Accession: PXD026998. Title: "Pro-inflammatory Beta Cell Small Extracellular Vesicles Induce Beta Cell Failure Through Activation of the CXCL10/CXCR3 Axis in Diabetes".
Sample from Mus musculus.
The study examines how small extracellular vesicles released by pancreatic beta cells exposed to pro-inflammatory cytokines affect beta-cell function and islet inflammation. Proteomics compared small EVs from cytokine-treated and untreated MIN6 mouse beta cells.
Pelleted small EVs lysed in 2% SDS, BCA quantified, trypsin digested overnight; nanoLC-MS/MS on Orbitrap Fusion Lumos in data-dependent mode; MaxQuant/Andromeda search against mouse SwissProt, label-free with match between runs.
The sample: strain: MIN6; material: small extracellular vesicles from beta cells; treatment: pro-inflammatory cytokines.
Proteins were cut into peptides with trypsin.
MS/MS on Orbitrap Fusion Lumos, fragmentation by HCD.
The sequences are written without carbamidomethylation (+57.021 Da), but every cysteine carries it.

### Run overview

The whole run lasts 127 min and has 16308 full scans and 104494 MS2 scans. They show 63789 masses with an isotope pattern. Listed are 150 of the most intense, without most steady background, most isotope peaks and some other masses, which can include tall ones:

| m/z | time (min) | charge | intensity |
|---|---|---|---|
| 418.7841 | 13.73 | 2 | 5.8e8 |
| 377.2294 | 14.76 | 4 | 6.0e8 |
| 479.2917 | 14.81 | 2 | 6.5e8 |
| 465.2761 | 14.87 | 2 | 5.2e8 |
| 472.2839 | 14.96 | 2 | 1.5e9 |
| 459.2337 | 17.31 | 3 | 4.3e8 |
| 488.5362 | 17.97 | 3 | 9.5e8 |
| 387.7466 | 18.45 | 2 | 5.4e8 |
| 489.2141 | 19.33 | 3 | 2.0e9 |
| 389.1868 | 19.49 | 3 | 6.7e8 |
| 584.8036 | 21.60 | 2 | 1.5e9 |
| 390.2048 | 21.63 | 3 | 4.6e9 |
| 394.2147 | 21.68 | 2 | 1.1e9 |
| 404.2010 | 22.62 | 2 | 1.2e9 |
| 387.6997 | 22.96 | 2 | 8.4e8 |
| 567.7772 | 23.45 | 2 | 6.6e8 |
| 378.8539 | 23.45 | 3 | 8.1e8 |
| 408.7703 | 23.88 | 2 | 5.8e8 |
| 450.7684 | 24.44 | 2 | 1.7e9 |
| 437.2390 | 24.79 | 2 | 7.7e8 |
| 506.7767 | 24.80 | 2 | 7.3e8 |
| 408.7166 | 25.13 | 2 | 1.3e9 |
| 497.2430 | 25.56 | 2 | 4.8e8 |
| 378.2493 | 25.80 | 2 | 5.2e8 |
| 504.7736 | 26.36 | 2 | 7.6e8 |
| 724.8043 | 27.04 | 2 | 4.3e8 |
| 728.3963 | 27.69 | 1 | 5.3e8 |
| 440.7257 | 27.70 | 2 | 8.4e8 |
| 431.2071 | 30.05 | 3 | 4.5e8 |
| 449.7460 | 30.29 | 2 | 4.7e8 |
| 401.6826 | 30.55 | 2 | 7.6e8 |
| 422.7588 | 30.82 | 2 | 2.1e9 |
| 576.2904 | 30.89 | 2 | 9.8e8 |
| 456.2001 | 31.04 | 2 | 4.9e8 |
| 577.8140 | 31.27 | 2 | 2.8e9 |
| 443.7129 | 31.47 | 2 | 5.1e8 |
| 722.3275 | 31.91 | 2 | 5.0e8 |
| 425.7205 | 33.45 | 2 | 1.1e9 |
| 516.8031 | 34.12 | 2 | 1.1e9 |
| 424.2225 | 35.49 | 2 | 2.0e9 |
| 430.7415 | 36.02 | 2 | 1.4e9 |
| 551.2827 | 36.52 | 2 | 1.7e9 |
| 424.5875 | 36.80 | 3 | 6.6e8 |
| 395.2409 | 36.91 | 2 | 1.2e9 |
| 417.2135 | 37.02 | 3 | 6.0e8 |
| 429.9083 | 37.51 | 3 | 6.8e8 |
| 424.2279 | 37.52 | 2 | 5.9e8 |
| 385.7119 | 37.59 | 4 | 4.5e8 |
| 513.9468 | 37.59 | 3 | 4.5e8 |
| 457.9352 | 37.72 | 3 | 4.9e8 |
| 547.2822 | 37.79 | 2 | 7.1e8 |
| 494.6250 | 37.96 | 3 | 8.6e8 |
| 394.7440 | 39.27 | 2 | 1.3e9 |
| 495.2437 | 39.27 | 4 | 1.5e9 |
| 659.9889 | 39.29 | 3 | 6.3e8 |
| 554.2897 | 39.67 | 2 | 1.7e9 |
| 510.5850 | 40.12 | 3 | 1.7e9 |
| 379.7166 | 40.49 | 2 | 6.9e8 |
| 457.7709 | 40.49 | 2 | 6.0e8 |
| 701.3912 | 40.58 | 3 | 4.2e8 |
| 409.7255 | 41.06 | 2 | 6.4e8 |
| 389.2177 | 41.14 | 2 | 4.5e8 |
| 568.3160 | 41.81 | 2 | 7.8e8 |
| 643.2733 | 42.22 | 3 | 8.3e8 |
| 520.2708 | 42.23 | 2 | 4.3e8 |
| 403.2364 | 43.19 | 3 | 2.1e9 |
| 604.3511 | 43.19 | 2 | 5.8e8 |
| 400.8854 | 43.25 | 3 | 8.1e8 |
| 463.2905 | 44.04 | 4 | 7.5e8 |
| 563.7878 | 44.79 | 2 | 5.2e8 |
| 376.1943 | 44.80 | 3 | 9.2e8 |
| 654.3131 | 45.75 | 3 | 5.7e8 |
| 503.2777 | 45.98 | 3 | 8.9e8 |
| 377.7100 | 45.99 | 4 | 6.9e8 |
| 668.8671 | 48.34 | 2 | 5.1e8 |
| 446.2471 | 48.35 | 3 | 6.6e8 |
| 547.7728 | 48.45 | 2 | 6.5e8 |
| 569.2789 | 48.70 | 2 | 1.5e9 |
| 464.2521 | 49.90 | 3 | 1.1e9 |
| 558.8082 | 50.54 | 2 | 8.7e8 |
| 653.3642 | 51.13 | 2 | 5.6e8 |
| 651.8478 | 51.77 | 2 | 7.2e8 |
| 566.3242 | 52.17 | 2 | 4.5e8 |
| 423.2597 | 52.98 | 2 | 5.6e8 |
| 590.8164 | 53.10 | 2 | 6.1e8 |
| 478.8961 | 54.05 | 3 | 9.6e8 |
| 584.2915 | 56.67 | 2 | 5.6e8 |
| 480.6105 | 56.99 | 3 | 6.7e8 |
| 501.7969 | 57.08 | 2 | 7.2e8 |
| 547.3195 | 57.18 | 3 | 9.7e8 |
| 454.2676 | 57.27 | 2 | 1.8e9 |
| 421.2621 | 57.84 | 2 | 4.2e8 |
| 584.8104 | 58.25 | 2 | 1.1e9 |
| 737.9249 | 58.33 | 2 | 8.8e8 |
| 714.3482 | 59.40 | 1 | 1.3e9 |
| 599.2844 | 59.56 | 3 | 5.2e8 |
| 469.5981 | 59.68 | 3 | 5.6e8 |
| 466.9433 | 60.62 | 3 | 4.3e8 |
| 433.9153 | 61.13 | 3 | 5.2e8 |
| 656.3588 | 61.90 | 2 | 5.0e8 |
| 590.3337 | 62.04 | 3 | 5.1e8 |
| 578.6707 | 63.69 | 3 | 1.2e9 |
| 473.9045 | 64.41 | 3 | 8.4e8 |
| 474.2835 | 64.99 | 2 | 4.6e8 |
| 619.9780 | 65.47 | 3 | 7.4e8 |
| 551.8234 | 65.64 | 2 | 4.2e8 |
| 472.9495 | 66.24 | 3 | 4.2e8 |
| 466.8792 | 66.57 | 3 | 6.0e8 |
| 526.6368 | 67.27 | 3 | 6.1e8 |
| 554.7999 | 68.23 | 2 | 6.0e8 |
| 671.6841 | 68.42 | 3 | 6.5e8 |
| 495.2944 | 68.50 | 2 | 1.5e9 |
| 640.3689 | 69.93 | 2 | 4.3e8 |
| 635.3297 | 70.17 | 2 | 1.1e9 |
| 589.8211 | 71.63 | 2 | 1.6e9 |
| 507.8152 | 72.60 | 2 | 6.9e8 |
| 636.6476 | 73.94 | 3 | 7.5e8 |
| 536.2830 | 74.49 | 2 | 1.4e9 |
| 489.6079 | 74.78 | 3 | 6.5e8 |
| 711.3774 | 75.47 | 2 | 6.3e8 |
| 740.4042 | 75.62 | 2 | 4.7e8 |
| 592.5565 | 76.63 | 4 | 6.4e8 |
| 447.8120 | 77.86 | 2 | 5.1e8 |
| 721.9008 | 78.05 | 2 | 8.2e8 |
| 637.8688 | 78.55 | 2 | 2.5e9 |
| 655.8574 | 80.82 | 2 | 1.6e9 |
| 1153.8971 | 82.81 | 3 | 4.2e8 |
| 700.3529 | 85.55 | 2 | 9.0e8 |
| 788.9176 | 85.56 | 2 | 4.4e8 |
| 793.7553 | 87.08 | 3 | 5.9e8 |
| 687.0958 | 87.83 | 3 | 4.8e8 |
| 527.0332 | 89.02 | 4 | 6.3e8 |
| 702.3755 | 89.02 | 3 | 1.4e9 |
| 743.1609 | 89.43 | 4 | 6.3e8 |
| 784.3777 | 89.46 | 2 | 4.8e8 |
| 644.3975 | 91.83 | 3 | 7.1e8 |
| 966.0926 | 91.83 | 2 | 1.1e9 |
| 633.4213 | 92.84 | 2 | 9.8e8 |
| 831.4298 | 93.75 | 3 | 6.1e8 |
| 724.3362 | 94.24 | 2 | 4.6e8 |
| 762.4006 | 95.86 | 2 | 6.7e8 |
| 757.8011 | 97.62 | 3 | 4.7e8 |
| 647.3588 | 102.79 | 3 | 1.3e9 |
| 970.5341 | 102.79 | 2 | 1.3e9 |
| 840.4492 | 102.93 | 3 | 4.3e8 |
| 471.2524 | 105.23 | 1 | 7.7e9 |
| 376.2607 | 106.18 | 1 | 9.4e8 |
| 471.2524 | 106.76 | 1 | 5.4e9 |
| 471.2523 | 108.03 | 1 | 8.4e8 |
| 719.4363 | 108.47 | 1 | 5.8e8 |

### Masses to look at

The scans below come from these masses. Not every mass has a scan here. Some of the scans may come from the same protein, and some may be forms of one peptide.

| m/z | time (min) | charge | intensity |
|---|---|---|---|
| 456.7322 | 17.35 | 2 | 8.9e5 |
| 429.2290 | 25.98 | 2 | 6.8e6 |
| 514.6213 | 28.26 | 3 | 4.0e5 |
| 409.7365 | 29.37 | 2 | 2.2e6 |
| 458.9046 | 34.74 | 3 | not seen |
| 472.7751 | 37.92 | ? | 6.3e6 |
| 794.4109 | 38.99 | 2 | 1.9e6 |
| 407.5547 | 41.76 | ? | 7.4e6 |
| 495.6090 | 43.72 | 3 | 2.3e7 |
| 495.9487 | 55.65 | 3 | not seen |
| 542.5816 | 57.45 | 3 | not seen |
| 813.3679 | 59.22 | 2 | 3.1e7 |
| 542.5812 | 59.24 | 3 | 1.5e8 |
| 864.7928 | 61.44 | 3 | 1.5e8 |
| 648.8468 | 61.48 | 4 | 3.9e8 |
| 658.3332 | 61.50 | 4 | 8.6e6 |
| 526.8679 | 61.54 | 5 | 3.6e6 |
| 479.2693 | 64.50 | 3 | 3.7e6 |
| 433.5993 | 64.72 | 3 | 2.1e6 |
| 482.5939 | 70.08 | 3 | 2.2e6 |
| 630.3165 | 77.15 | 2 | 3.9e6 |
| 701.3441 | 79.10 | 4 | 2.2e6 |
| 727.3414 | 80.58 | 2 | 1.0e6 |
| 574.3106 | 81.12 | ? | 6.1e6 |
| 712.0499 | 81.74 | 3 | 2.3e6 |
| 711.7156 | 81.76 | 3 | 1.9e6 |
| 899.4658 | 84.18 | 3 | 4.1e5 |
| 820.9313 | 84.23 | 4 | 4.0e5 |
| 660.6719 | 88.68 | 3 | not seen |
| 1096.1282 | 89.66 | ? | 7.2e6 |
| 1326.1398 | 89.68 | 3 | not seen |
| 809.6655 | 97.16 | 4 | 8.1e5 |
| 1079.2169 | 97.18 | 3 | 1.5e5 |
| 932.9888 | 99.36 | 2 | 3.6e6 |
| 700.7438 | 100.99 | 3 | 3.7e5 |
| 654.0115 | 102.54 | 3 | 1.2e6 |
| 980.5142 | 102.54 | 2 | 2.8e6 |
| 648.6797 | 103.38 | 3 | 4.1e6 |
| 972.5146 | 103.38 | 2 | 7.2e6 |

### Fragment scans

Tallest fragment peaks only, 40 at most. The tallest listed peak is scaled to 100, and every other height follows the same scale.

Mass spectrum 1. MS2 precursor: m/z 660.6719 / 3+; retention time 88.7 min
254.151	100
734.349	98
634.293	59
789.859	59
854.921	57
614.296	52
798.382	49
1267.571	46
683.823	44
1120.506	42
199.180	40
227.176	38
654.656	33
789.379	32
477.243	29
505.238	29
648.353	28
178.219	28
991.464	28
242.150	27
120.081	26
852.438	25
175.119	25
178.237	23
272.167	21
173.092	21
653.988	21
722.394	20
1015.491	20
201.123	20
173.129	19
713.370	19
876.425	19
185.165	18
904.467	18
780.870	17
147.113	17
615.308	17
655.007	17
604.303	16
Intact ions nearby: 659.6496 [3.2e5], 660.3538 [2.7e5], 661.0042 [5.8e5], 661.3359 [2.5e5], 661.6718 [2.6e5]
Identified fragments: y1 at 175.119, y4 at 477.243, y5 at 614.296, y6 at 713.370, y7 at 876.425, y8 at 991.464, y9 at 1120.506, y10 at 1267.571, y10(2+) at 634.293, y11(2+) at 683.823, y12(2+) at 734.349, y13(2+) at 798.382, y14(2+) at 854.921, y15(2+) at 904.467, b2 at 173.092, y13-H2O(2+) at 789.379, y13-NH3(2+) at 789.859, b3-H2O at 254.151, precursor-H2O(3+) at 654.656, int(TV-CO) at 173.129, int(TV) at 201.123, int(LQ) at 242.150, F immonium at 120.081
Plausible peptides: {"ATVLQTVFEDYVHSSQR": 0.90}

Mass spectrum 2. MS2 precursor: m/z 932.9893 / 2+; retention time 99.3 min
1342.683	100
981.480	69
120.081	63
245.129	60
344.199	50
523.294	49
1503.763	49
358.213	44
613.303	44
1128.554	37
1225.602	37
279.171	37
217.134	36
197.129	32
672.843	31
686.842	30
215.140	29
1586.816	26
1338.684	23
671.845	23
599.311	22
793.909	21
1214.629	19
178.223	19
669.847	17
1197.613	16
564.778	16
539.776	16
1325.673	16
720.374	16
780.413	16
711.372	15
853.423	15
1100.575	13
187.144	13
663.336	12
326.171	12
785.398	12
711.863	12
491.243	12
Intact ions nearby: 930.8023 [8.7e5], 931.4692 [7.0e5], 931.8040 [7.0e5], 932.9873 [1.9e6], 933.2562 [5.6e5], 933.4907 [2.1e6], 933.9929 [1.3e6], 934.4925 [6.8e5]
Identified fragments: y2 at 279.171, y4 at 523.294, y12 at 1503.763, b2 at 215.140, b9 at 1100.575, b10 at 1214.629, b11 at 1342.683, b11(2+) at 671.845, b12(2+) at 720.374, b13 at 1586.816, b13(2+) at 793.909, b2-H2O at 197.129, b3-H2O at 344.199, b11-NH3 at 1325.673, b11-NH3(2+) at 663.336, b12-H2O(2+) at 711.372, b12-NH3(2+) at 711.863, b13-NH3(2+) at 785.398, a2 at 187.144, int(FP-CO) at 217.134, int(FP) at 245.129, int(PLD) at 326.171, int(FPL) at 358.213, F immonium at 120.081
Plausible peptides: {"LTFPLDYHLNQPFLF": 0.50, "LTFPLDYHLNQPFIF": 0.50}

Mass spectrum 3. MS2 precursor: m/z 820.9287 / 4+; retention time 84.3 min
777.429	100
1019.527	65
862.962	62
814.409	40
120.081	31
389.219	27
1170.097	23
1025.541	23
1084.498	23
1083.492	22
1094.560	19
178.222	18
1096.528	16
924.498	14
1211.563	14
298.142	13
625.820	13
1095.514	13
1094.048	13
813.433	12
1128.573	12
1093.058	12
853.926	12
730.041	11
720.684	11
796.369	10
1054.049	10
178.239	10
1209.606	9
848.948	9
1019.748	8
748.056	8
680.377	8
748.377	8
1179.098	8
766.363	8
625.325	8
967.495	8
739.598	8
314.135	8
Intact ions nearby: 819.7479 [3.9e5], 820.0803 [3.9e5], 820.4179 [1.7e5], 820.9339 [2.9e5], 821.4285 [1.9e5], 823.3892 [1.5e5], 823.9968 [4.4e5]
Identified fragments: y6 at 680.377, y7 at 777.429, y7(2+) at 389.219, y8 at 924.498, y9 at 1025.541, b15(2+) at 813.433, b16(2+) at 862.962, b19(2+) at 1019.527, b20(2+) at 1093.058, b21(2+) at 1128.573, b22(2+) at 1179.098, b22-H2O(2+) at 1170.097, int(PTD) at 314.135, F immonium at 120.081
Plausible peptides: {"DEVLKETVTQRPGATVPTDFATFPSSAFLR": 0.90}

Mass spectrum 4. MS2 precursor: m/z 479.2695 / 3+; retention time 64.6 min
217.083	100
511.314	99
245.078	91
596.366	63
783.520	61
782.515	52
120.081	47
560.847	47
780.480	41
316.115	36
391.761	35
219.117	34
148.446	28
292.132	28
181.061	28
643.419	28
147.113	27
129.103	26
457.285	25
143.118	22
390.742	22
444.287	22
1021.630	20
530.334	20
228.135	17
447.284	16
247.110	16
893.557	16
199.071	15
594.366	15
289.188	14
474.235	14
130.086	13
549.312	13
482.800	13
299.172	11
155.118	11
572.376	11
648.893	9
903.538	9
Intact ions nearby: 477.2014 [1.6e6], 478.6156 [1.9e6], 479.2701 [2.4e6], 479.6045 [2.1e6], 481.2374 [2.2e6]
Identified fragments: y1 at 147.113, y3 at 289.188, y5 at 530.334, y6 at 643.419, y7 at 780.480, y7(2+) at 390.742, y8 at 893.557, y8(2+) at 447.284, y9(2+) at 482.800, y10(2+) at 511.314, y11(2+) at 560.847, y12(2+) at 596.366, b2 at 245.078, b3 at 316.115, y1-H2O at 129.103, y1-NH3 at 130.086, a2 at 217.083, int(AVG) at 228.135, int(AVGA) at 299.172
Plausible peptides: {"DEAVGALHLIQAAK": 0.99}

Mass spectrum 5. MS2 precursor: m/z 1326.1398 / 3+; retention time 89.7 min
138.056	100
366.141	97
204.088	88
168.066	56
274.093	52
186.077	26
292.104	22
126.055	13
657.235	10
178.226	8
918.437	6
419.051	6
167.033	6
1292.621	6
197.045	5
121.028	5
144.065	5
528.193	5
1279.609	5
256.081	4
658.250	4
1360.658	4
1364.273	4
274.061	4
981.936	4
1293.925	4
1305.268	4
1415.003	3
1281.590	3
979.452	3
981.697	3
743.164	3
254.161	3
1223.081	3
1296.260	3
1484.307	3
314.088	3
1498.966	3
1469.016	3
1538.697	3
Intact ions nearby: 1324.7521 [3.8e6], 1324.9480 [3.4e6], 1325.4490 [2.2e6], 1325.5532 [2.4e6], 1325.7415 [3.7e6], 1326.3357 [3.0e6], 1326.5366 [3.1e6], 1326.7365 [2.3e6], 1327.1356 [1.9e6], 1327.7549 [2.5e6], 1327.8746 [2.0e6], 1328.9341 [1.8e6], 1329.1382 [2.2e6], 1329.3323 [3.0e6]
Identified fragments: none
Plausible peptides: no reliable match

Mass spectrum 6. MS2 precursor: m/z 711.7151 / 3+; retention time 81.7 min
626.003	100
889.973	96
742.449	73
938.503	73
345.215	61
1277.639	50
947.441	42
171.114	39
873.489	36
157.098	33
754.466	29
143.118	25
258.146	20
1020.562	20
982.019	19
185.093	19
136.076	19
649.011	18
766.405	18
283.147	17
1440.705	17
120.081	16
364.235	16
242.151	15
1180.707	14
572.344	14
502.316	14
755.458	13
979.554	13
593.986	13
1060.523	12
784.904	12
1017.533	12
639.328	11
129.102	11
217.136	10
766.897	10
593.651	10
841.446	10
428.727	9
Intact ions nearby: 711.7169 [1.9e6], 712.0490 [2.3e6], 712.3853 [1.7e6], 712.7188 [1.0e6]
Identified fragments: y3 at 345.215, y5 at 572.344, y7 at 742.449, y8 at 873.489, y9 at 1020.562, y11 at 1277.639, y11(2+) at 639.328, y12 at 1440.705, y13(2+) at 784.904, y14(2+) at 841.446, y15(2+) at 889.973, y16(2+) at 938.503, y16(3+) at 626.003, y17(2+) at 982.019, y18(2+) at 1017.533, b2 at 171.114, b3 at 258.146, y1-H2O at 129.102, a2 at 143.118, int(SP-CO) at 157.098, int(SP) at 185.093, F immonium at 120.081, Y immonium at 136.076
Plausible peptides: {"VASPPIKYPCFMGINIPTK": 0.99}

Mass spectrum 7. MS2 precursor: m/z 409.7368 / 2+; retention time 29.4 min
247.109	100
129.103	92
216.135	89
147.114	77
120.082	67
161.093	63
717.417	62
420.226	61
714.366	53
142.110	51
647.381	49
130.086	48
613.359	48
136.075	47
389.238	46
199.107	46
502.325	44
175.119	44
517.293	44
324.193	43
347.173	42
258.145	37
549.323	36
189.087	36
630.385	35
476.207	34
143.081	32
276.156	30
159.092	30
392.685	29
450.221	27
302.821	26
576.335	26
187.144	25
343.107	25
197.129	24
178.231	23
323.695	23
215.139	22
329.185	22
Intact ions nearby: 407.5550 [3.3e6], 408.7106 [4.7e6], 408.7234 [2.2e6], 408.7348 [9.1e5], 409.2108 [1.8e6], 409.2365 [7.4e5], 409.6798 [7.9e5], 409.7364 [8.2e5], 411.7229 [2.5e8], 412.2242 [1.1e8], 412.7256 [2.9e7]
Identified fragments: y1 at 147.114, y2 at 276.156, y3 at 389.238, y4 at 502.325, y5 at 630.385, y6 at 717.417, b2 at 189.087, y1-H2O at 129.103, y1-NH3 at 130.086, y2-H2O at 258.145, y5-NH3 at 613.359, a2 at 161.093, int(SQL) at 329.185
Plausible peptides: {"TSQLLEK": 0.98}

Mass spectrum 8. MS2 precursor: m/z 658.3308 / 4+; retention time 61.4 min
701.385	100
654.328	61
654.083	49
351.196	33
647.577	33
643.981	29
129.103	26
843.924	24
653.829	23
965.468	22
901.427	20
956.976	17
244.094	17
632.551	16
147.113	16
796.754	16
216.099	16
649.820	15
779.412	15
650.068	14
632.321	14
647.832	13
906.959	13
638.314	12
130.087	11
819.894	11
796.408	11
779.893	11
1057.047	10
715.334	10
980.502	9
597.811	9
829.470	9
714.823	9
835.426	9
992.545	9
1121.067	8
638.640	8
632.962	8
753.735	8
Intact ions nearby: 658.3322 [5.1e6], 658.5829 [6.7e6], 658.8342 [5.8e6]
Identified fragments: y1 at 147.113, y6 at 701.385, y6(2+) at 351.196, y7 at 829.470, y8 at 992.545, y20(3+) at 796.408, b2 at 244.094, b12(2+) at 714.823, b14(2+) at 819.894, b15(2+) at 901.427, b16(2+) at 965.468, b16(3+) at 643.981, y1-H2O at 129.103, y1-NH3 at 130.087, y19-NH3(2+) at 1121.067, a2 at 216.099, precursor-H2O(4+) at 653.829, precursor-NH3(4+) at 654.083, precursor-NH3(4+) isotope at 654.328
Plausible peptides: {"NEESLVFVQTDKPIYKPEQTVK, carrying a calcium ion in place of two protons (+37.947 Da) at an undetermined site": 0.40}

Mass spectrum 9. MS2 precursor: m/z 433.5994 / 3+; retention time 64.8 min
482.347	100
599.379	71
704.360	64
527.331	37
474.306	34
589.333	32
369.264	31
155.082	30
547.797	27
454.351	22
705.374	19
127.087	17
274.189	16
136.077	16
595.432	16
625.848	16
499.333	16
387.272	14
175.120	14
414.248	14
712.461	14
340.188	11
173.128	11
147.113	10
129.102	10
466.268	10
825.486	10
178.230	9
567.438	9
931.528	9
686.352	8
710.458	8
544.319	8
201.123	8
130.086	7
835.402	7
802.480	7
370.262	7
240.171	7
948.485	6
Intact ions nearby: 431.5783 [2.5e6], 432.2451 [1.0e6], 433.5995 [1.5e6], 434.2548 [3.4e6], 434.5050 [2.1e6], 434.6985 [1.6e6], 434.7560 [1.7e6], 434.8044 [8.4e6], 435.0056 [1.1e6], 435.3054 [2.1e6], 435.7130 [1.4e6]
Identified fragments: y1 at 175.120, y2 at 274.189, y3 at 387.272, y4 at 474.306, y5 at 589.333, y6 at 704.360, b3 at 369.264, b4 at 482.347, b5 at 595.432, b6 at 710.458, b7 at 825.486, y6-H2O at 686.352, b2-NH3(2+) at 127.087, a4 at 454.351, a5 at 567.438, int(SI-CO) at 173.128, int(SI) at 201.123
Plausible peptides: {"RIVLIDDSIVR": 0.99}
Apparently also in the isolation window: RISGLIYEETRGVLK (4+, m/z 434.25): y1 at 147.113, b4 at 414.248, b5 at 527.331, y7 at 802.480, y8 at 931.528

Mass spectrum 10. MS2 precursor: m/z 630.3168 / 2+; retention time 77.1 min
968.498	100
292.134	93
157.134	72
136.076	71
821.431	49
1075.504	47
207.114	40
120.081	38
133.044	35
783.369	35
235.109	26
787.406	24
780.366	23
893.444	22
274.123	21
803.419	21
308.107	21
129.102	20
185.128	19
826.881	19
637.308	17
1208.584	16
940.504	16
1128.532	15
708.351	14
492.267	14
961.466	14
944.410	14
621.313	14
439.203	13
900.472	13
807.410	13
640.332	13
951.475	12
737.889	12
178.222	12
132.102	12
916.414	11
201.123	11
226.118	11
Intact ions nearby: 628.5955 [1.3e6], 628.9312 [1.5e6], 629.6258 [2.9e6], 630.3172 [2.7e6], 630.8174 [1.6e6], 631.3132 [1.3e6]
Identified fragments: y1 at 132.102, y2 at 292.134, y3 at 439.203, y8 at 961.466, y9 at 1075.504, b2 at 185.128, b6 at 621.313, b7 at 708.351, b8 at 821.431, b9 at 968.498, b10 at 1128.532, y2-H2O at 274.123, b8-H2O at 803.419, b9-NH3 at 951.475, a2 at 157.134, a9 at 940.504, int(SL) at 201.123, int(FC) at 308.107, F immonium at 120.081, C(cam) immonium at 133.044
Plausible peptides: {"AINGQHSLFCL": 0.99}

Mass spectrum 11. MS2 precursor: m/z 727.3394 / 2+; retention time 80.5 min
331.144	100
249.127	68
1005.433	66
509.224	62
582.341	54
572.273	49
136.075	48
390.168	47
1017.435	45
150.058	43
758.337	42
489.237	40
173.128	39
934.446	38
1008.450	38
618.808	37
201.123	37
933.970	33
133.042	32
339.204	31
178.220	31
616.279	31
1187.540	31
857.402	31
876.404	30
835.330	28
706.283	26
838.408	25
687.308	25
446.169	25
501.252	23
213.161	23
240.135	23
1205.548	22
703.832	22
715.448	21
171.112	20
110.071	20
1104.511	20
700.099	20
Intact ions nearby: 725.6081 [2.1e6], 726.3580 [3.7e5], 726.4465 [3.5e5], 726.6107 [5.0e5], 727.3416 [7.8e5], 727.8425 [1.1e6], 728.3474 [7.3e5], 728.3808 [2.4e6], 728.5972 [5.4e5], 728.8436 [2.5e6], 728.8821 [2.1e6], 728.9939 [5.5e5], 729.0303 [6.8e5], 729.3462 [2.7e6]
Identified fragments: y1 at 150.058, y2 at 249.127, y7 at 838.408, b2 at 171.112, b3 at 331.144, b5 at 501.252, b6 at 616.279, b8 at 876.404, b9 at 1005.433, b10 at 1104.511, b11 at 1205.548, b11-H2O at 1187.540, int(PYE) at 390.168, int(CVAD) at 446.169, int(PYEV) at 489.237, C(cam) immonium at 133.042, Y immonium at 136.075
Plausible peptides: {"GICVADPYEVTVM": 0.99}

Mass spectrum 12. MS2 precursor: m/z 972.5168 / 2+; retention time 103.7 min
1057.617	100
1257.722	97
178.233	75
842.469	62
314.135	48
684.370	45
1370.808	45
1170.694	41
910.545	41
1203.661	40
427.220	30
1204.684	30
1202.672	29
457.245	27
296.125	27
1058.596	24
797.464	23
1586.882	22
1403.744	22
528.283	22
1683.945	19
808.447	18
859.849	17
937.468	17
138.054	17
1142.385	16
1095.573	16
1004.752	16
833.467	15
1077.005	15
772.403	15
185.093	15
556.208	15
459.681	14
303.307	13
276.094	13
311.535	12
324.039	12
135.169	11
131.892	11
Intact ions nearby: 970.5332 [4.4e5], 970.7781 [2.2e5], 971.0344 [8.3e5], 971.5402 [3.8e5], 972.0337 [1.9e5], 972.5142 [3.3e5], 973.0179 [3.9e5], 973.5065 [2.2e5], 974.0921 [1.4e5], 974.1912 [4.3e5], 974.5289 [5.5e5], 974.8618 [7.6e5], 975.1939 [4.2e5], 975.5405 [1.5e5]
Identified fragments: y3 at 457.245, y4 at 528.283, y6 at 684.370, y7 at 797.464, y8 at 910.545, y9 at 1057.617, y10 at 1170.694, y11 at 1257.722, y12 at 1370.808, y14 at 1586.882, y15 at 1683.945, y15(2+) at 842.469, y15-H2O(2+) at 833.467, b5-H2O at 556.208, int(PS) at 185.093, int(PSE-H2O) at 296.125, int(PSE) at 314.135, int(PSEI) at 427.220
Plausible peptides: {"EMPSEISIFLLGVAYFK": 0.99}

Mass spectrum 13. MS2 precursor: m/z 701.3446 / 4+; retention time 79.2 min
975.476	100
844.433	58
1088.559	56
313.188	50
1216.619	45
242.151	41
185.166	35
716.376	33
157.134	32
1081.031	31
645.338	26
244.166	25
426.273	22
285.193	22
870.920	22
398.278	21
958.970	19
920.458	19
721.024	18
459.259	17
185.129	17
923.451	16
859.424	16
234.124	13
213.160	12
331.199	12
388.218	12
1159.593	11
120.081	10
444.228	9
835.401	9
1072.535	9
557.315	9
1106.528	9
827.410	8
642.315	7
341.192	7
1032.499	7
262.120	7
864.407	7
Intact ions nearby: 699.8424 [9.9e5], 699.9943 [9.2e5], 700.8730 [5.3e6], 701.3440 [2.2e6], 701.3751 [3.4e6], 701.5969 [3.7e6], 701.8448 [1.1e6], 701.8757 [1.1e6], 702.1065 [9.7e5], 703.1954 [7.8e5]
Identified fragments: y3 at 341.192, y15(2+) at 859.424, y16(2+) at 923.451, y17(2+) at 958.970, y18(2+) at 1032.499, y19(2+) at 1081.031, y19(3+) at 721.024, b2 at 213.160, b6 at 642.315, a2 at 185.166, int(GAL) at 242.151, int(PFAQ) at 444.228, F immonium at 120.081
Plausible peptides: {"LVADENPFAQGALRSEDCFILDHGK": 0.90}

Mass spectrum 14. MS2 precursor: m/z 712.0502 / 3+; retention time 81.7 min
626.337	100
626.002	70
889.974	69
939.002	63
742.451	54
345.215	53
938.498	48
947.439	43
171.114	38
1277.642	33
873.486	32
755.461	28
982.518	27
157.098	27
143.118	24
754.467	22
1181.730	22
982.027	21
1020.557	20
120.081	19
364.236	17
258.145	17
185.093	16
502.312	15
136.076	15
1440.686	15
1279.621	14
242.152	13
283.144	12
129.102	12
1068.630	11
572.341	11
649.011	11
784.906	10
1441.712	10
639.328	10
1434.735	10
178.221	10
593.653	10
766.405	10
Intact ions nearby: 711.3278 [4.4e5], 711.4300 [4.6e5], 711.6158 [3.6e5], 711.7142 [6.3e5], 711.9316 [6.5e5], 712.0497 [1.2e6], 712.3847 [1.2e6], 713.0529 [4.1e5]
Identified fragments: y3 at 345.215, y5 at 572.341, y7 at 742.451, y8 at 873.486, y9 at 1020.557, y11 at 1277.642, y11(2+) at 639.328, y12 at 1440.686, y13(2+) at 784.906, y15(2+) at 889.974, y16(2+) at 938.498, y16(3+) at 626.002, y17(2+) at 982.027, b2 at 171.114, b3 at 258.145, y1-H2O at 129.102, a2 at 143.118, int(SP-CO) at 157.098, int(SP) at 185.093, F immonium at 120.081, Y immonium at 136.076, y16(3+) isotope at 626.337, y16(2+) isotope at 939.002
Plausible peptides: {"VASPPIKYPCFMGINIPTK picked at isotope +1": 0.99}

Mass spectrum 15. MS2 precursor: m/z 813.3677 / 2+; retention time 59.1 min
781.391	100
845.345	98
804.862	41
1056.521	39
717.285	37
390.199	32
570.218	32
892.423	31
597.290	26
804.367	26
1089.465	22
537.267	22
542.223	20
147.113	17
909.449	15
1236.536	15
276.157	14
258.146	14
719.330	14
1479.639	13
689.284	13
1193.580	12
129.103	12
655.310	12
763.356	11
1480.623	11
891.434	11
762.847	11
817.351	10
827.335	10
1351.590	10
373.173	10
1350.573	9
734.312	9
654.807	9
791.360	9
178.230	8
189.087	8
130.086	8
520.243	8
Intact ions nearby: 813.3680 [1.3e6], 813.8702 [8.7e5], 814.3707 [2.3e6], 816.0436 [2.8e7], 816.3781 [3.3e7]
Identified fragments: y1 at 147.113, y2 at 276.157, y3 at 390.199, y4 at 537.267, y6 at 781.391, y7 at 909.449, y8 at 1056.521, y9 at 1193.580, y9(2+) at 597.290, y10(2+) at 654.807, y11(2+) at 719.330, y12(2+) at 762.847, b2 at 189.087, b5 at 570.218, b6 at 717.285, b7 at 845.345, b9 at 1089.465, b10 at 1236.536, b11 at 1350.573, b12 at 1479.639, y1-H2O at 129.103, y1-NH3 at 130.086, y2-H2O at 258.146, y3-NH3 at 373.173, y4-NH3 at 520.243, y7-H2O at 891.434, y7-NH3 at 892.423, b7-H2O at 827.335, a5 at 542.223, a7 at 817.351, precursor-H2O(2+) at 804.367, precursor-NH3(2+) at 804.862, y10(2+) isotope at 655.310
Plausible peptides: {"TSEDHFQPFFNEK": 0.99}

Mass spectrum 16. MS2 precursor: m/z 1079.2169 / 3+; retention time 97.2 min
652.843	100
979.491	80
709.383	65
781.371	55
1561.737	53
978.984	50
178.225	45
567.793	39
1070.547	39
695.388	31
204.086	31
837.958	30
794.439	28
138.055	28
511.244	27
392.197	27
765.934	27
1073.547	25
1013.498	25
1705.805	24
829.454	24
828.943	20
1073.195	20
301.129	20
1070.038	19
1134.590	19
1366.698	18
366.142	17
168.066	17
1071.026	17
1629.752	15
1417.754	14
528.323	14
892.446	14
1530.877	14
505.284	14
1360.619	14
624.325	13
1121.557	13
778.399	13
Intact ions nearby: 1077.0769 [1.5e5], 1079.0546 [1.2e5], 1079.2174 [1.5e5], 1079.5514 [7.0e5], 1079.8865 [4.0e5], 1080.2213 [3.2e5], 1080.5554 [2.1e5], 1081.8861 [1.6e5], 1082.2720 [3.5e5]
Identified fragments: y3 at 392.197, y4 at 505.284, y6 at 778.399, y7 at 892.446, y13 at 1561.737, y13(2+) at 781.371, y15 at 1705.805, b2 at 301.129, b8(2+) at 511.244, b9 at 1134.590, b9(2+) at 567.793, b10(2+) at 624.325, b11(2+) at 652.843, b12 at 1417.754, b12(2+) at 709.383, b13(2+) at 765.934, b14(2+) at 794.439, b15(2+) at 837.958, y11-NH3 at 1360.619, b15-H2O(2+) at 828.943, b15-NH3(2+) at 829.454, precursor-H2O(3+) at 1073.195, precursor-NH3(3+) at 1073.547
Plausible peptides: {"HYLDQLNHILGILGSPSQEDLNCIINMK": 0.90}

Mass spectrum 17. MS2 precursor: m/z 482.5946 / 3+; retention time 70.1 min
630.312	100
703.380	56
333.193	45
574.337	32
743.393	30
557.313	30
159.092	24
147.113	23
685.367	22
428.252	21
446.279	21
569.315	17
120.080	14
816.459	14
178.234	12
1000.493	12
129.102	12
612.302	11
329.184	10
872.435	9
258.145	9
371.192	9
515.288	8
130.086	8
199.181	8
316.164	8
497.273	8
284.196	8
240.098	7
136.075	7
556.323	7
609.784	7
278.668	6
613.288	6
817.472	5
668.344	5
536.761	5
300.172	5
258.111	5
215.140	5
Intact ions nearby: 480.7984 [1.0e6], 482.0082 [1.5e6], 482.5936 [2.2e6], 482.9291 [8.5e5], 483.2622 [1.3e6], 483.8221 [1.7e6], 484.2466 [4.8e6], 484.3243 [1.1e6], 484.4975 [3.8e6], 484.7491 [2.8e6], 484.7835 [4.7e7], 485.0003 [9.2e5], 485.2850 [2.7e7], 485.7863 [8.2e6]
Identified fragments: y1 at 147.113, y2 at 333.193, y3 at 446.279, y4 at 574.337, y5 at 703.380, y6 at 816.459, b2 at 258.145, b3 at 329.184, b4 at 428.252, b5 at 515.288, b6 at 630.312, b7 at 743.393, b8 at 872.435, b9 at 1000.493, y1-H2O at 129.102, y1-NH3 at 130.086, y2-NH3 at 316.164, y4-H2O at 556.323, y4-NH3 at 557.313, y5-H2O at 685.367, b5-H2O at 497.273, b6-H2O at 612.302, b6-NH3 at 613.288, int(EQ-H2O) at 240.098, int(EQ) at 258.111, int(LW) at 300.172, int(LEQ) at 371.192, W immonium at 159.092
Plausible peptides: {"KEAVSDLEQLWK": 0.99}

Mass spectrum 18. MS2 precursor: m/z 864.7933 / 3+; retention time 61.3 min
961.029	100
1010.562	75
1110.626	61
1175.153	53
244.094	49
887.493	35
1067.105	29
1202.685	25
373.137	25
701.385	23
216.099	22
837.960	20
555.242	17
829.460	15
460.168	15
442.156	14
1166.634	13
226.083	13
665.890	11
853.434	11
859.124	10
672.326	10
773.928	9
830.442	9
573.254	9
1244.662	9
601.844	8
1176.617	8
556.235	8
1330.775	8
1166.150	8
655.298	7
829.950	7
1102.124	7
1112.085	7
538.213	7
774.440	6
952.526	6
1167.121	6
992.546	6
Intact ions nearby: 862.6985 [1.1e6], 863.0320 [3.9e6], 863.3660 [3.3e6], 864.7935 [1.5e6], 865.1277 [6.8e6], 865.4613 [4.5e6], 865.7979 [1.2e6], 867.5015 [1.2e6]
Identified fragments: y6 at 701.385, y8 at 992.546, y10 at 1202.685, y10(2+) at 601.844, y11 at 1330.775, y11(2+) at 665.890, y13(2+) at 773.928, y14(2+) at 837.960, y15(2+) at 887.493, y16(2+) at 961.029, y17(2+) at 1010.562, y18(2+) at 1067.105, y19(2+) at 1110.626, y20(2+) at 1175.153, b2 at 244.094, b3 at 373.137, b4 at 460.168, b5 at 573.254, b6 at 672.326, y20-NH3(2+) at 1166.634, b2-H2O at 226.083, b4-H2O at 442.156, b5-H2O at 555.242, b6-NH3 at 655.298, a2 at 216.099, precursor-NH3(3+) at 859.124
Plausible peptides: {"NEESLVFVQTDKPIYKPEQTVK": 0.99}

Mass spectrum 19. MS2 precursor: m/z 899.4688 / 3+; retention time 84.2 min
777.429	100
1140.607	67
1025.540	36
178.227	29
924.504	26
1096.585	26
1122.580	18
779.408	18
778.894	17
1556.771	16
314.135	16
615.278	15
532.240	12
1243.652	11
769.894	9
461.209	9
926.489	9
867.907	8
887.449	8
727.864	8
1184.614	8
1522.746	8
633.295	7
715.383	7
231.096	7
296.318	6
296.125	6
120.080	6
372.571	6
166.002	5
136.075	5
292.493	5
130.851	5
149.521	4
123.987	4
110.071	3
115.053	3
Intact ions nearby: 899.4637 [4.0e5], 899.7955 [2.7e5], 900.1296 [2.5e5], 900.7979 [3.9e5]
Compared with scan 3, this peptide measures about 584.30 Da lighter. The peaks in common include that scan's y7, y8 and y9.
Identified fragments: y7 at 777.429, y8 at 924.504, y9 at 1025.540, y10 at 1096.585, y11 at 1243.652, y14 at 1556.771, y14(2+) at 778.894, b2 at 231.096, b6 at 715.383, b11 at 1140.607, y14-H2O(2+) at 769.894, b11-H2O at 1122.580, int(PTD-H2O) at 296.125, int(PTD) at 314.135, int(PTDF) at 461.209, int(PTDFA) at 532.240, int(PTDFAT) at 633.295, F immonium at 120.080
Plausible peptides: {"ETVTQRPGATVPTDFATFPSSAFLR": 0.90}

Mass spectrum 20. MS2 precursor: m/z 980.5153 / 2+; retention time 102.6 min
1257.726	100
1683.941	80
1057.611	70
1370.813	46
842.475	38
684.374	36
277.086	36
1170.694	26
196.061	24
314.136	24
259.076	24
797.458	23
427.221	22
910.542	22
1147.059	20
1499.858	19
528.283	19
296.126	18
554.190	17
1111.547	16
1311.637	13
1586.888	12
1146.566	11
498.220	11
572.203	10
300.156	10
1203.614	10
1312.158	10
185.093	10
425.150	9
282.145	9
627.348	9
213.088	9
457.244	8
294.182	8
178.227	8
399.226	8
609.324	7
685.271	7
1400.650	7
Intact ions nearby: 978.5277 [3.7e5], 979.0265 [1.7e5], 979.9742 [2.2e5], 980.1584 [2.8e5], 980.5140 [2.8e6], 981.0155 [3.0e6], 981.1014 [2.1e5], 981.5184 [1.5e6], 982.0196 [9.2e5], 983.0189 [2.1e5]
Relative to scan 12, this peptide measures about 16.00 Da heavier. The peaks in common include that scan's y8, y9, y10, y11, y12, y14, y15 and y15(2+).
Identified fragments: y2 at 294.182, y3 at 457.244, y4 at 528.283, y5 at 627.348, y6 at 684.374, y7 at 797.458, y8 at 910.542, y9 at 1057.611, y10 at 1170.694, y11 at 1257.726, y12 at 1370.813, y13 at 1499.858, y14 at 1586.888, y15 at 1683.941, y15(2+) at 842.475, b2 at 277.086, b2-CH4SO at 213.088, b2-H2O at 259.076, b5-H2O at 572.203, int(PS) at 185.093, int(PSE-H2O) at 296.126, int(PSE) at 314.136, int(PSEI) at 427.221
Plausible peptides: {"EM[Oxidation]PSEISIFLLGVAYFK": 0.99}

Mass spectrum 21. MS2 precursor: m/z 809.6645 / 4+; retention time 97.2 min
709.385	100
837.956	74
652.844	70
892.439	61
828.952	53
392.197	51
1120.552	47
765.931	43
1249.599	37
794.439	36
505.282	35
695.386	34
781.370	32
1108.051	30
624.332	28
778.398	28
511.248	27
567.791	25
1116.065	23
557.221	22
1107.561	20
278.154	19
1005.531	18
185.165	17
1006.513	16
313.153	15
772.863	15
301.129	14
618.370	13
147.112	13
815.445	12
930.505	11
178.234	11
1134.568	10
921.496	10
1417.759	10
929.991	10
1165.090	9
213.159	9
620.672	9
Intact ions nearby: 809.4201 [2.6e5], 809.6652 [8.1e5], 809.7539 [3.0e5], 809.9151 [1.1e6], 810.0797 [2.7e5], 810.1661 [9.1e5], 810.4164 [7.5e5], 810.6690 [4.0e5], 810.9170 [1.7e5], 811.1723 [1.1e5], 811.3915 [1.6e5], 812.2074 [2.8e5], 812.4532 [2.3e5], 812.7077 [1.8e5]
The same neutral mass as scan 16, in a different charge state and at about the same time. The peaks in common include that scan's b13(2+), b14(2+), b15(2+), y3, y4, y6, y7 and y13(2+).
Identified fragments: y1 at 147.112, y2 at 278.154, y3 at 392.197, y4 at 505.282, y5 at 618.370, y6 at 778.398, y7 at 892.439, y8 at 1005.531, y9 at 1120.552, y10 at 1249.599, y13(2+) at 781.370, b2 at 301.129, b8(2+) at 511.248, b9 at 1134.568, b9(2+) at 567.791, b10(2+) at 624.332, b11(2+) at 652.844, b12 at 1417.759, b12(2+) at 709.385, b13(2+) at 765.931, b14(2+) at 794.439, b15(2+) at 837.956, b17(2+) at 929.991, b20(2+) at 1116.065, y13-NH3(2+) at 772.863, b15-H2O(2+) at 828.952, b17-NH3(2+) at 921.496, b20-NH3(2+) at 1107.561, int(PSQ) at 313.153, int(PSQED) at 557.221
Plausible peptides: {"HYLDQLNHILGILGSPSQEDLNCIINMK": 0.99}

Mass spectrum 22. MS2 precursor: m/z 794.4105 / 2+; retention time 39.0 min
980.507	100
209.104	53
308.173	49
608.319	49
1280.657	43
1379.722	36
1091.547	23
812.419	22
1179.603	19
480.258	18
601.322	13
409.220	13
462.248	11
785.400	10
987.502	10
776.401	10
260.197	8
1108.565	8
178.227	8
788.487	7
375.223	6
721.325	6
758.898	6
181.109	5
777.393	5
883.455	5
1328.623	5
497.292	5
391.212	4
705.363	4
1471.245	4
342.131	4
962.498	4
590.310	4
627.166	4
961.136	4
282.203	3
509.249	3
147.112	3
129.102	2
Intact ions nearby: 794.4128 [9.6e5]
Identified fragments: y1 at 147.112, y2 at 260.197, y3 at 375.223, y5 at 601.322, y7 at 812.419, y8 at 883.455, y9 at 980.507, y10 at 1108.565, y11 at 1179.603, y11(2+) at 590.310, y12 at 1280.657, y13 at 1379.722, y14(2+) at 758.898, b2 at 209.104, b3 at 308.173, b4 at 409.220, b5 at 480.258, b6 at 608.319, b7 at 705.363, b8 at 776.401, b10 at 987.502, b13 at 1328.623, y1-H2O at 129.102, y9-H2O at 962.498, y10-NH3 at 1091.547, b4-H2O at 391.212, b5-H2O at 462.248, a2 at 181.109, precursor-H2O(2+) at 785.400, int(PED) at 342.131
Plausible peptides: {"AHVTAQPAPNPEDLK": 0.99}

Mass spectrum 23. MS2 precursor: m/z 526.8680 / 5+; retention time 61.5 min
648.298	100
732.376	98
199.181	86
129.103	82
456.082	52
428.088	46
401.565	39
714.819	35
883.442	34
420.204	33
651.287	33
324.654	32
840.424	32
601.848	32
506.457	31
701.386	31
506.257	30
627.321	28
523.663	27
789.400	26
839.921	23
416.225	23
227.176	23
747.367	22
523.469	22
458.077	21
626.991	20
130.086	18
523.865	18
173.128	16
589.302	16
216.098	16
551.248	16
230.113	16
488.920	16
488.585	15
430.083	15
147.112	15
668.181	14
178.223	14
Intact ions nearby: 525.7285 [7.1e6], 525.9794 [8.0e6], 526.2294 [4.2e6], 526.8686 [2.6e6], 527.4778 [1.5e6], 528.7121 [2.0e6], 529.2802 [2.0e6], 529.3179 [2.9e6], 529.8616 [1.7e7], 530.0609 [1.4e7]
Identified fragments: none
Plausible peptides: none found

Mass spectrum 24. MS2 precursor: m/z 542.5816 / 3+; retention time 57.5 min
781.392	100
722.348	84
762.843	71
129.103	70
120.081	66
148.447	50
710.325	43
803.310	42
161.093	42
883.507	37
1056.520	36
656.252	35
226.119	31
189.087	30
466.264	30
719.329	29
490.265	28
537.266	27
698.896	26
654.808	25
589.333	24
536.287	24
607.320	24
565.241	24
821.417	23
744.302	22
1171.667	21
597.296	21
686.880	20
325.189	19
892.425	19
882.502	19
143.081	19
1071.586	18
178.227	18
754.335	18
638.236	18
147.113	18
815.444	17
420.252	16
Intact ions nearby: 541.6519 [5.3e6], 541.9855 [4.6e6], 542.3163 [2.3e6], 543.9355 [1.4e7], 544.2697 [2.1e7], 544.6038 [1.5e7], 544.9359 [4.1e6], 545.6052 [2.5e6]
The same neutral mass as scan 15, at another charge, but 2 min earlier. Shared peaks include scan 15's y1, y4, y6, y8, y9(2+), y10(2+), y11(2+) and y12(2+).
Identified fragments: y1 at 147.113, y4 at 537.266, y6 at 781.392, y8 at 1056.520, y9(2+) at 597.296, y10(2+) at 654.808, y11(2+) at 719.329, y12(2+) at 762.843, b2 at 189.087, y1-H2O at 129.103, y7-NH3 at 892.425, y11-H2O(2+) at 710.325, y12-NH3(2+) at 754.335, a2 at 161.093, int(QP) at 226.119, F immonium at 120.081
Plausible peptides: {"TSEDHFQPFFNEK": 0.99}

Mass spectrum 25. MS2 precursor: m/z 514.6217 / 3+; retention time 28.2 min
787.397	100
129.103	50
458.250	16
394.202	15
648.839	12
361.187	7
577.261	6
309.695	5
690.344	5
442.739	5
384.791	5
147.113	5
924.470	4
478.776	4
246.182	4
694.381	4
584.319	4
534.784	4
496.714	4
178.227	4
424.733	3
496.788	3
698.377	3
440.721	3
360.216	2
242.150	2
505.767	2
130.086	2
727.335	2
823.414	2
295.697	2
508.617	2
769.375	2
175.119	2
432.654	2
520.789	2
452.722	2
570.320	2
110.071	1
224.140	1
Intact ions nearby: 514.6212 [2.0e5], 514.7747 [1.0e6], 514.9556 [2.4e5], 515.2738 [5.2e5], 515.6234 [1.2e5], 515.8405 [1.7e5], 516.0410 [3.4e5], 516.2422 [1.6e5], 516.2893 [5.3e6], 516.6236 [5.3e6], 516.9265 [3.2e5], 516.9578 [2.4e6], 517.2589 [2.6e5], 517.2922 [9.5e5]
Identified fragments: y1 at 147.113, y2 at 246.182, y6 at 694.381, y7 at 823.414, y8 at 924.470, b5(2+) at 309.695, b6(2+) at 360.216, b7(2+) at 424.733, b9(2+) at 534.784, b10(2+) at 584.319, b11(2+) at 648.839, b12(2+) at 698.377, y1-H2O at 129.103, y1-NH3 at 130.086, precursor-H2O(3+) at 508.617, H immonium at 110.071
Plausible peptides: {"HRKPVTEGYVEVK": 0.99}

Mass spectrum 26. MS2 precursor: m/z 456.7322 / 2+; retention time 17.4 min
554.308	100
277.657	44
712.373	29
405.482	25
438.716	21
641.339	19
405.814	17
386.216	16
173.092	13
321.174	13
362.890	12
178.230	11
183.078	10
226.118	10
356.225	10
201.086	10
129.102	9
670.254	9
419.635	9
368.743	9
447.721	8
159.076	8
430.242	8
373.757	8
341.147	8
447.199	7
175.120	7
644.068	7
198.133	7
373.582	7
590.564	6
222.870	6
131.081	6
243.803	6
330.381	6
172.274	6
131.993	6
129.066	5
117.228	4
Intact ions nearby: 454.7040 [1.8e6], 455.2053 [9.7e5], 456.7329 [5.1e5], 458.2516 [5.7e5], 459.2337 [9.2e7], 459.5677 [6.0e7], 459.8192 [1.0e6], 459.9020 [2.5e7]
Identified fragments: y1 at 175.120, y5 at 554.308, y5(2+) at 277.657, y6 at 641.339, y6(2+) at 321.174, y7 at 712.373, b2 at 201.086, b2-H2O at 183.078, b4-H2O at 341.147, a2 at 173.092, int(AS-CO) at 131.081, int(AS) at 159.076, int(PQ) at 226.118
Plausible peptides: {"AEASPQPGR": 0.95}

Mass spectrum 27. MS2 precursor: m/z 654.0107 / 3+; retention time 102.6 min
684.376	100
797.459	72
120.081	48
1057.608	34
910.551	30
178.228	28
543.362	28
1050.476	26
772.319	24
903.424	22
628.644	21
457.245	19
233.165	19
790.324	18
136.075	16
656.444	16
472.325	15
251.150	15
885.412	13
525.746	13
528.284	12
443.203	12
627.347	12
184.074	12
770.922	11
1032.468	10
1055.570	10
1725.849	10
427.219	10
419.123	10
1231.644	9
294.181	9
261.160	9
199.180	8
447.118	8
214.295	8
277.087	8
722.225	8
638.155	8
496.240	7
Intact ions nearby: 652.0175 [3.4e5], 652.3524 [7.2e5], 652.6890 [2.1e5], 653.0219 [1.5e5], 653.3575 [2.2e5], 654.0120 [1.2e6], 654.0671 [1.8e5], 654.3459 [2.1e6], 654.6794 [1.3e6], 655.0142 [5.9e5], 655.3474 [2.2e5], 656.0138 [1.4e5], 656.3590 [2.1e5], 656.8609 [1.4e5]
Same neutral mass as scan 20, at another charge and at about the same time. The peaks in common include that scan's y2, y3, y4, y5, y6, y7, y8 and y9.
Identified fragments: y2 at 294.181, y3 at 457.245, y4 at 528.284, y5 at 627.347, y6 at 684.376, y7 at 797.459, y8 at 910.551, y9 at 1057.608, b2 at 277.087, b7 at 790.324, b8 at 903.424, b9 at 1050.476, b7-H2O at 772.319, b8-H2O at 885.412, b9-H2O at 1032.468, int(IF-CO) at 233.165, int(IF) at 261.160, int(PSEI) at 427.219, F immonium at 120.081, Y immonium at 136.075
Plausible peptides: {"EM[Oxidation]PSEISIFLLGVAYFK": 0.99}

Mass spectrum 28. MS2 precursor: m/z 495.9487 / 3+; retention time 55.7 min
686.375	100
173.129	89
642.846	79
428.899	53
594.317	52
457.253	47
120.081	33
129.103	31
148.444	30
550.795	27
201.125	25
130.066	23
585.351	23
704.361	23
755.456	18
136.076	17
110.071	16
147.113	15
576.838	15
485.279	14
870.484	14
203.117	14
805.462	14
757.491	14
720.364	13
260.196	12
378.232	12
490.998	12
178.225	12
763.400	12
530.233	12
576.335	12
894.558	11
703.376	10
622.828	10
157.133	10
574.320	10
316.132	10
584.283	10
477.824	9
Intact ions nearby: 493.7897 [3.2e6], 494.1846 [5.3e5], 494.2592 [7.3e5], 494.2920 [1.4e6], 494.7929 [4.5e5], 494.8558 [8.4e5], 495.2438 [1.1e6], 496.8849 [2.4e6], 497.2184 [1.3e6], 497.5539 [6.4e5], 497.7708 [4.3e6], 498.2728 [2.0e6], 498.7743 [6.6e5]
Identified fragments: none
Plausible peptides: unassigned

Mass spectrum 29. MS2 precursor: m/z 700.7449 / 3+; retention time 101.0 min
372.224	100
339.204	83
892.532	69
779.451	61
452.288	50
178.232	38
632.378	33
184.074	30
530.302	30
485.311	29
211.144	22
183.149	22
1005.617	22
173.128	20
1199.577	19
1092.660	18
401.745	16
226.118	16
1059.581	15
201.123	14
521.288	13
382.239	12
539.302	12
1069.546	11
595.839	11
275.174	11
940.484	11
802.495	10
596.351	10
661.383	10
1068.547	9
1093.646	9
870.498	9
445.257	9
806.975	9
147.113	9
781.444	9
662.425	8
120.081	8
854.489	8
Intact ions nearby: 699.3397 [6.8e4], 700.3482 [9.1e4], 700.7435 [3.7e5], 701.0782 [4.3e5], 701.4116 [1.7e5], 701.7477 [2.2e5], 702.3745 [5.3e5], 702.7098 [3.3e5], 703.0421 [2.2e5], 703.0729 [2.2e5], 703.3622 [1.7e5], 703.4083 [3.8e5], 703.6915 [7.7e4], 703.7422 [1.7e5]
Identified fragments: y1 at 147.113, y2 at 275.174, y3 at 372.224, y4 at 485.311, y5 at 632.378, y6 at 779.451, y7 at 892.532, y8 at 1005.617, y9 at 1092.660, b2 at 211.144, b3 at 339.204, b4 at 452.288, b6 at 662.425, a2 at 183.149, int(SI-CO) at 173.128, int(SI) at 201.123, int(PQ) at 226.118, F immonium at 120.081
Plausible peptides: {"[Delta:H(2)C(2)]-IAQLPLTGSTSIIFFLPQK": 0.90}

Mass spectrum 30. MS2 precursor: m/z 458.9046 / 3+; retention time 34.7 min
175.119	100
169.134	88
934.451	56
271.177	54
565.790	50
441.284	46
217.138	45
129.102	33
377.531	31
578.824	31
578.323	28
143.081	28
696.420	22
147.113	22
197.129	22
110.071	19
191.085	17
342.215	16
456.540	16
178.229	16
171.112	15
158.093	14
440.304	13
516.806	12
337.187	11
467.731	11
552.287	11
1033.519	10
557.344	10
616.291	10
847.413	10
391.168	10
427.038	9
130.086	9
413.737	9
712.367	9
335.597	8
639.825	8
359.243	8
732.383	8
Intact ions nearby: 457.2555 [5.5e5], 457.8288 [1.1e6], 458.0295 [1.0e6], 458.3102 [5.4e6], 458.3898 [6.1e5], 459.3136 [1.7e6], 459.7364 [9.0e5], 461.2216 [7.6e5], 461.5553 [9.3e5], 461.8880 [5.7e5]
Identified fragments: y1 at 147.113, y6 at 732.383, y7 at 847.413, y8 at 934.451, y8(2+) at 467.731, y9 at 1033.519, y10(2+) at 565.790, y10(3+) at 377.531, y1-H2O at 129.102, y1-NH3 at 130.086, y5-NH3 at 616.291, a2 at 217.138
Plausible peptides: {"LMPVSDVNDKEK": 0.99}

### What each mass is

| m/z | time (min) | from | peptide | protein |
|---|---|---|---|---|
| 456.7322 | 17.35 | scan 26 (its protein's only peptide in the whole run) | AEASPQPGR | Rnf126 (rests on one peptide) |
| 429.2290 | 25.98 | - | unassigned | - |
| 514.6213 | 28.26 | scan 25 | HRKPVTEGYVEVK | Loxl2 |
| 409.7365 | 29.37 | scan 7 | TSQLLEK | Dctn1 |
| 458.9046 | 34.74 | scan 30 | LMPVSDVNDKEK | Ppat |
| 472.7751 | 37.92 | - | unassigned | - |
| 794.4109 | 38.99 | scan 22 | AHVTAQPAPNPEDLK | - |
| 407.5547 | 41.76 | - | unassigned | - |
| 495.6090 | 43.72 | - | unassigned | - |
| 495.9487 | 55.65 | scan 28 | unassigned | - |
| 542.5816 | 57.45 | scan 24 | TSEDHFQPFFNEK | - |
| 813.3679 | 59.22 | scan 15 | TSEDHFQPFFNEK | - |
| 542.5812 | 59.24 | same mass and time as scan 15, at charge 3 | TSEDHFQPFFNEK | - |
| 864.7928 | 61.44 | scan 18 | NEESLVFVQTDKPIYKPEQTVK | - |
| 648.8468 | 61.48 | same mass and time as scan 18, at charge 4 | NEESLVFVQTDKPIYKPEQTVK | - |
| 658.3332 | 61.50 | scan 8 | NEESLVFVQTDKPIYKPEQTVK plus a calcium ion in place of two protons (+37.947 Da), site not determined (only a guess) | - |
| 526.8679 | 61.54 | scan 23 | unassigned | - |
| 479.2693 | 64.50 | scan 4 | DEAVGALHLIQAAK | Gne |
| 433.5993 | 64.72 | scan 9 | RIVLIDDSIVR | Ppat |
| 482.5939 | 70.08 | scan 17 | KEAVSDLEQLWK | Srp72 |
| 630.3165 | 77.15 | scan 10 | AINGQHSLFCL | - |
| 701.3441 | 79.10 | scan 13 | LVADENPFAQGALRSEDCFILDHGK | - |
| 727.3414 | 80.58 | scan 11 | GICVADPYEVTVM | - |
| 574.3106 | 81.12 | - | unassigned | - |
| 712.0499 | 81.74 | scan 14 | VASPPIKYPCFMGINIPTK picked at isotope +1 | Ppat |
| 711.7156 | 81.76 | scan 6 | VASPPIKYPCFMGINIPTK | Ppat |
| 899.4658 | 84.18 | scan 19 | ETVTQRPGATVPTDFATFPSSAFLR | Dctn1 |
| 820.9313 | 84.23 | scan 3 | DEVLKETVTQRPGATVPTDFATFPSSAFLR | Dctn1 |
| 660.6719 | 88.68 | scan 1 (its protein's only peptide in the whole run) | ATVLQTVFEDYVHSSQR | Ddx31 (rests on one peptide) |
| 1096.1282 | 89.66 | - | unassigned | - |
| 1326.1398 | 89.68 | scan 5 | unassigned | - |
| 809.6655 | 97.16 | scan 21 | HYLDQLNHILGILGSPSQEDLNCIINMK | Mapk3 |
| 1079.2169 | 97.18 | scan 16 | HYLDQLNHILGILGSPSQEDLNCIINMK | Mapk3 |
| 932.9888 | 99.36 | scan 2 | LTFPLDYHLNQPFLF (I or L uncertain) | - |
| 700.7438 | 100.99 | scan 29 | [Delta:H(2)C(2)]-IAQLPLTGSTSIIFFLPQK | - |
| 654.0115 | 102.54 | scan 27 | EM[Oxidation]PSEISIFLLGVAYFK | - |
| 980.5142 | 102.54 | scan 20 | EM[Oxidation]PSEISIFLLGVAYFK | - |
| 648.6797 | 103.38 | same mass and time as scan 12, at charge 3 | EMPSEISIFLLGVAYFK | - |
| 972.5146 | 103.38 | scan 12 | EMPSEISIFLLGVAYFK | - |

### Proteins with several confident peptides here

- Scans 3, 7 and 19: 3 peptides of Dynactin subunit 1 (Dctn1, O08788). These scans cover residues 1155-1161 and 1207-1236 of its 1281 residues.
- Scans 6, 9, 14 and 30: 3 peptides of Amidophosphoribosyltransferase (Ppat, Q8CIH9). These scans cover residues 211-222, 384-394 and 417-435 of its 517 residues.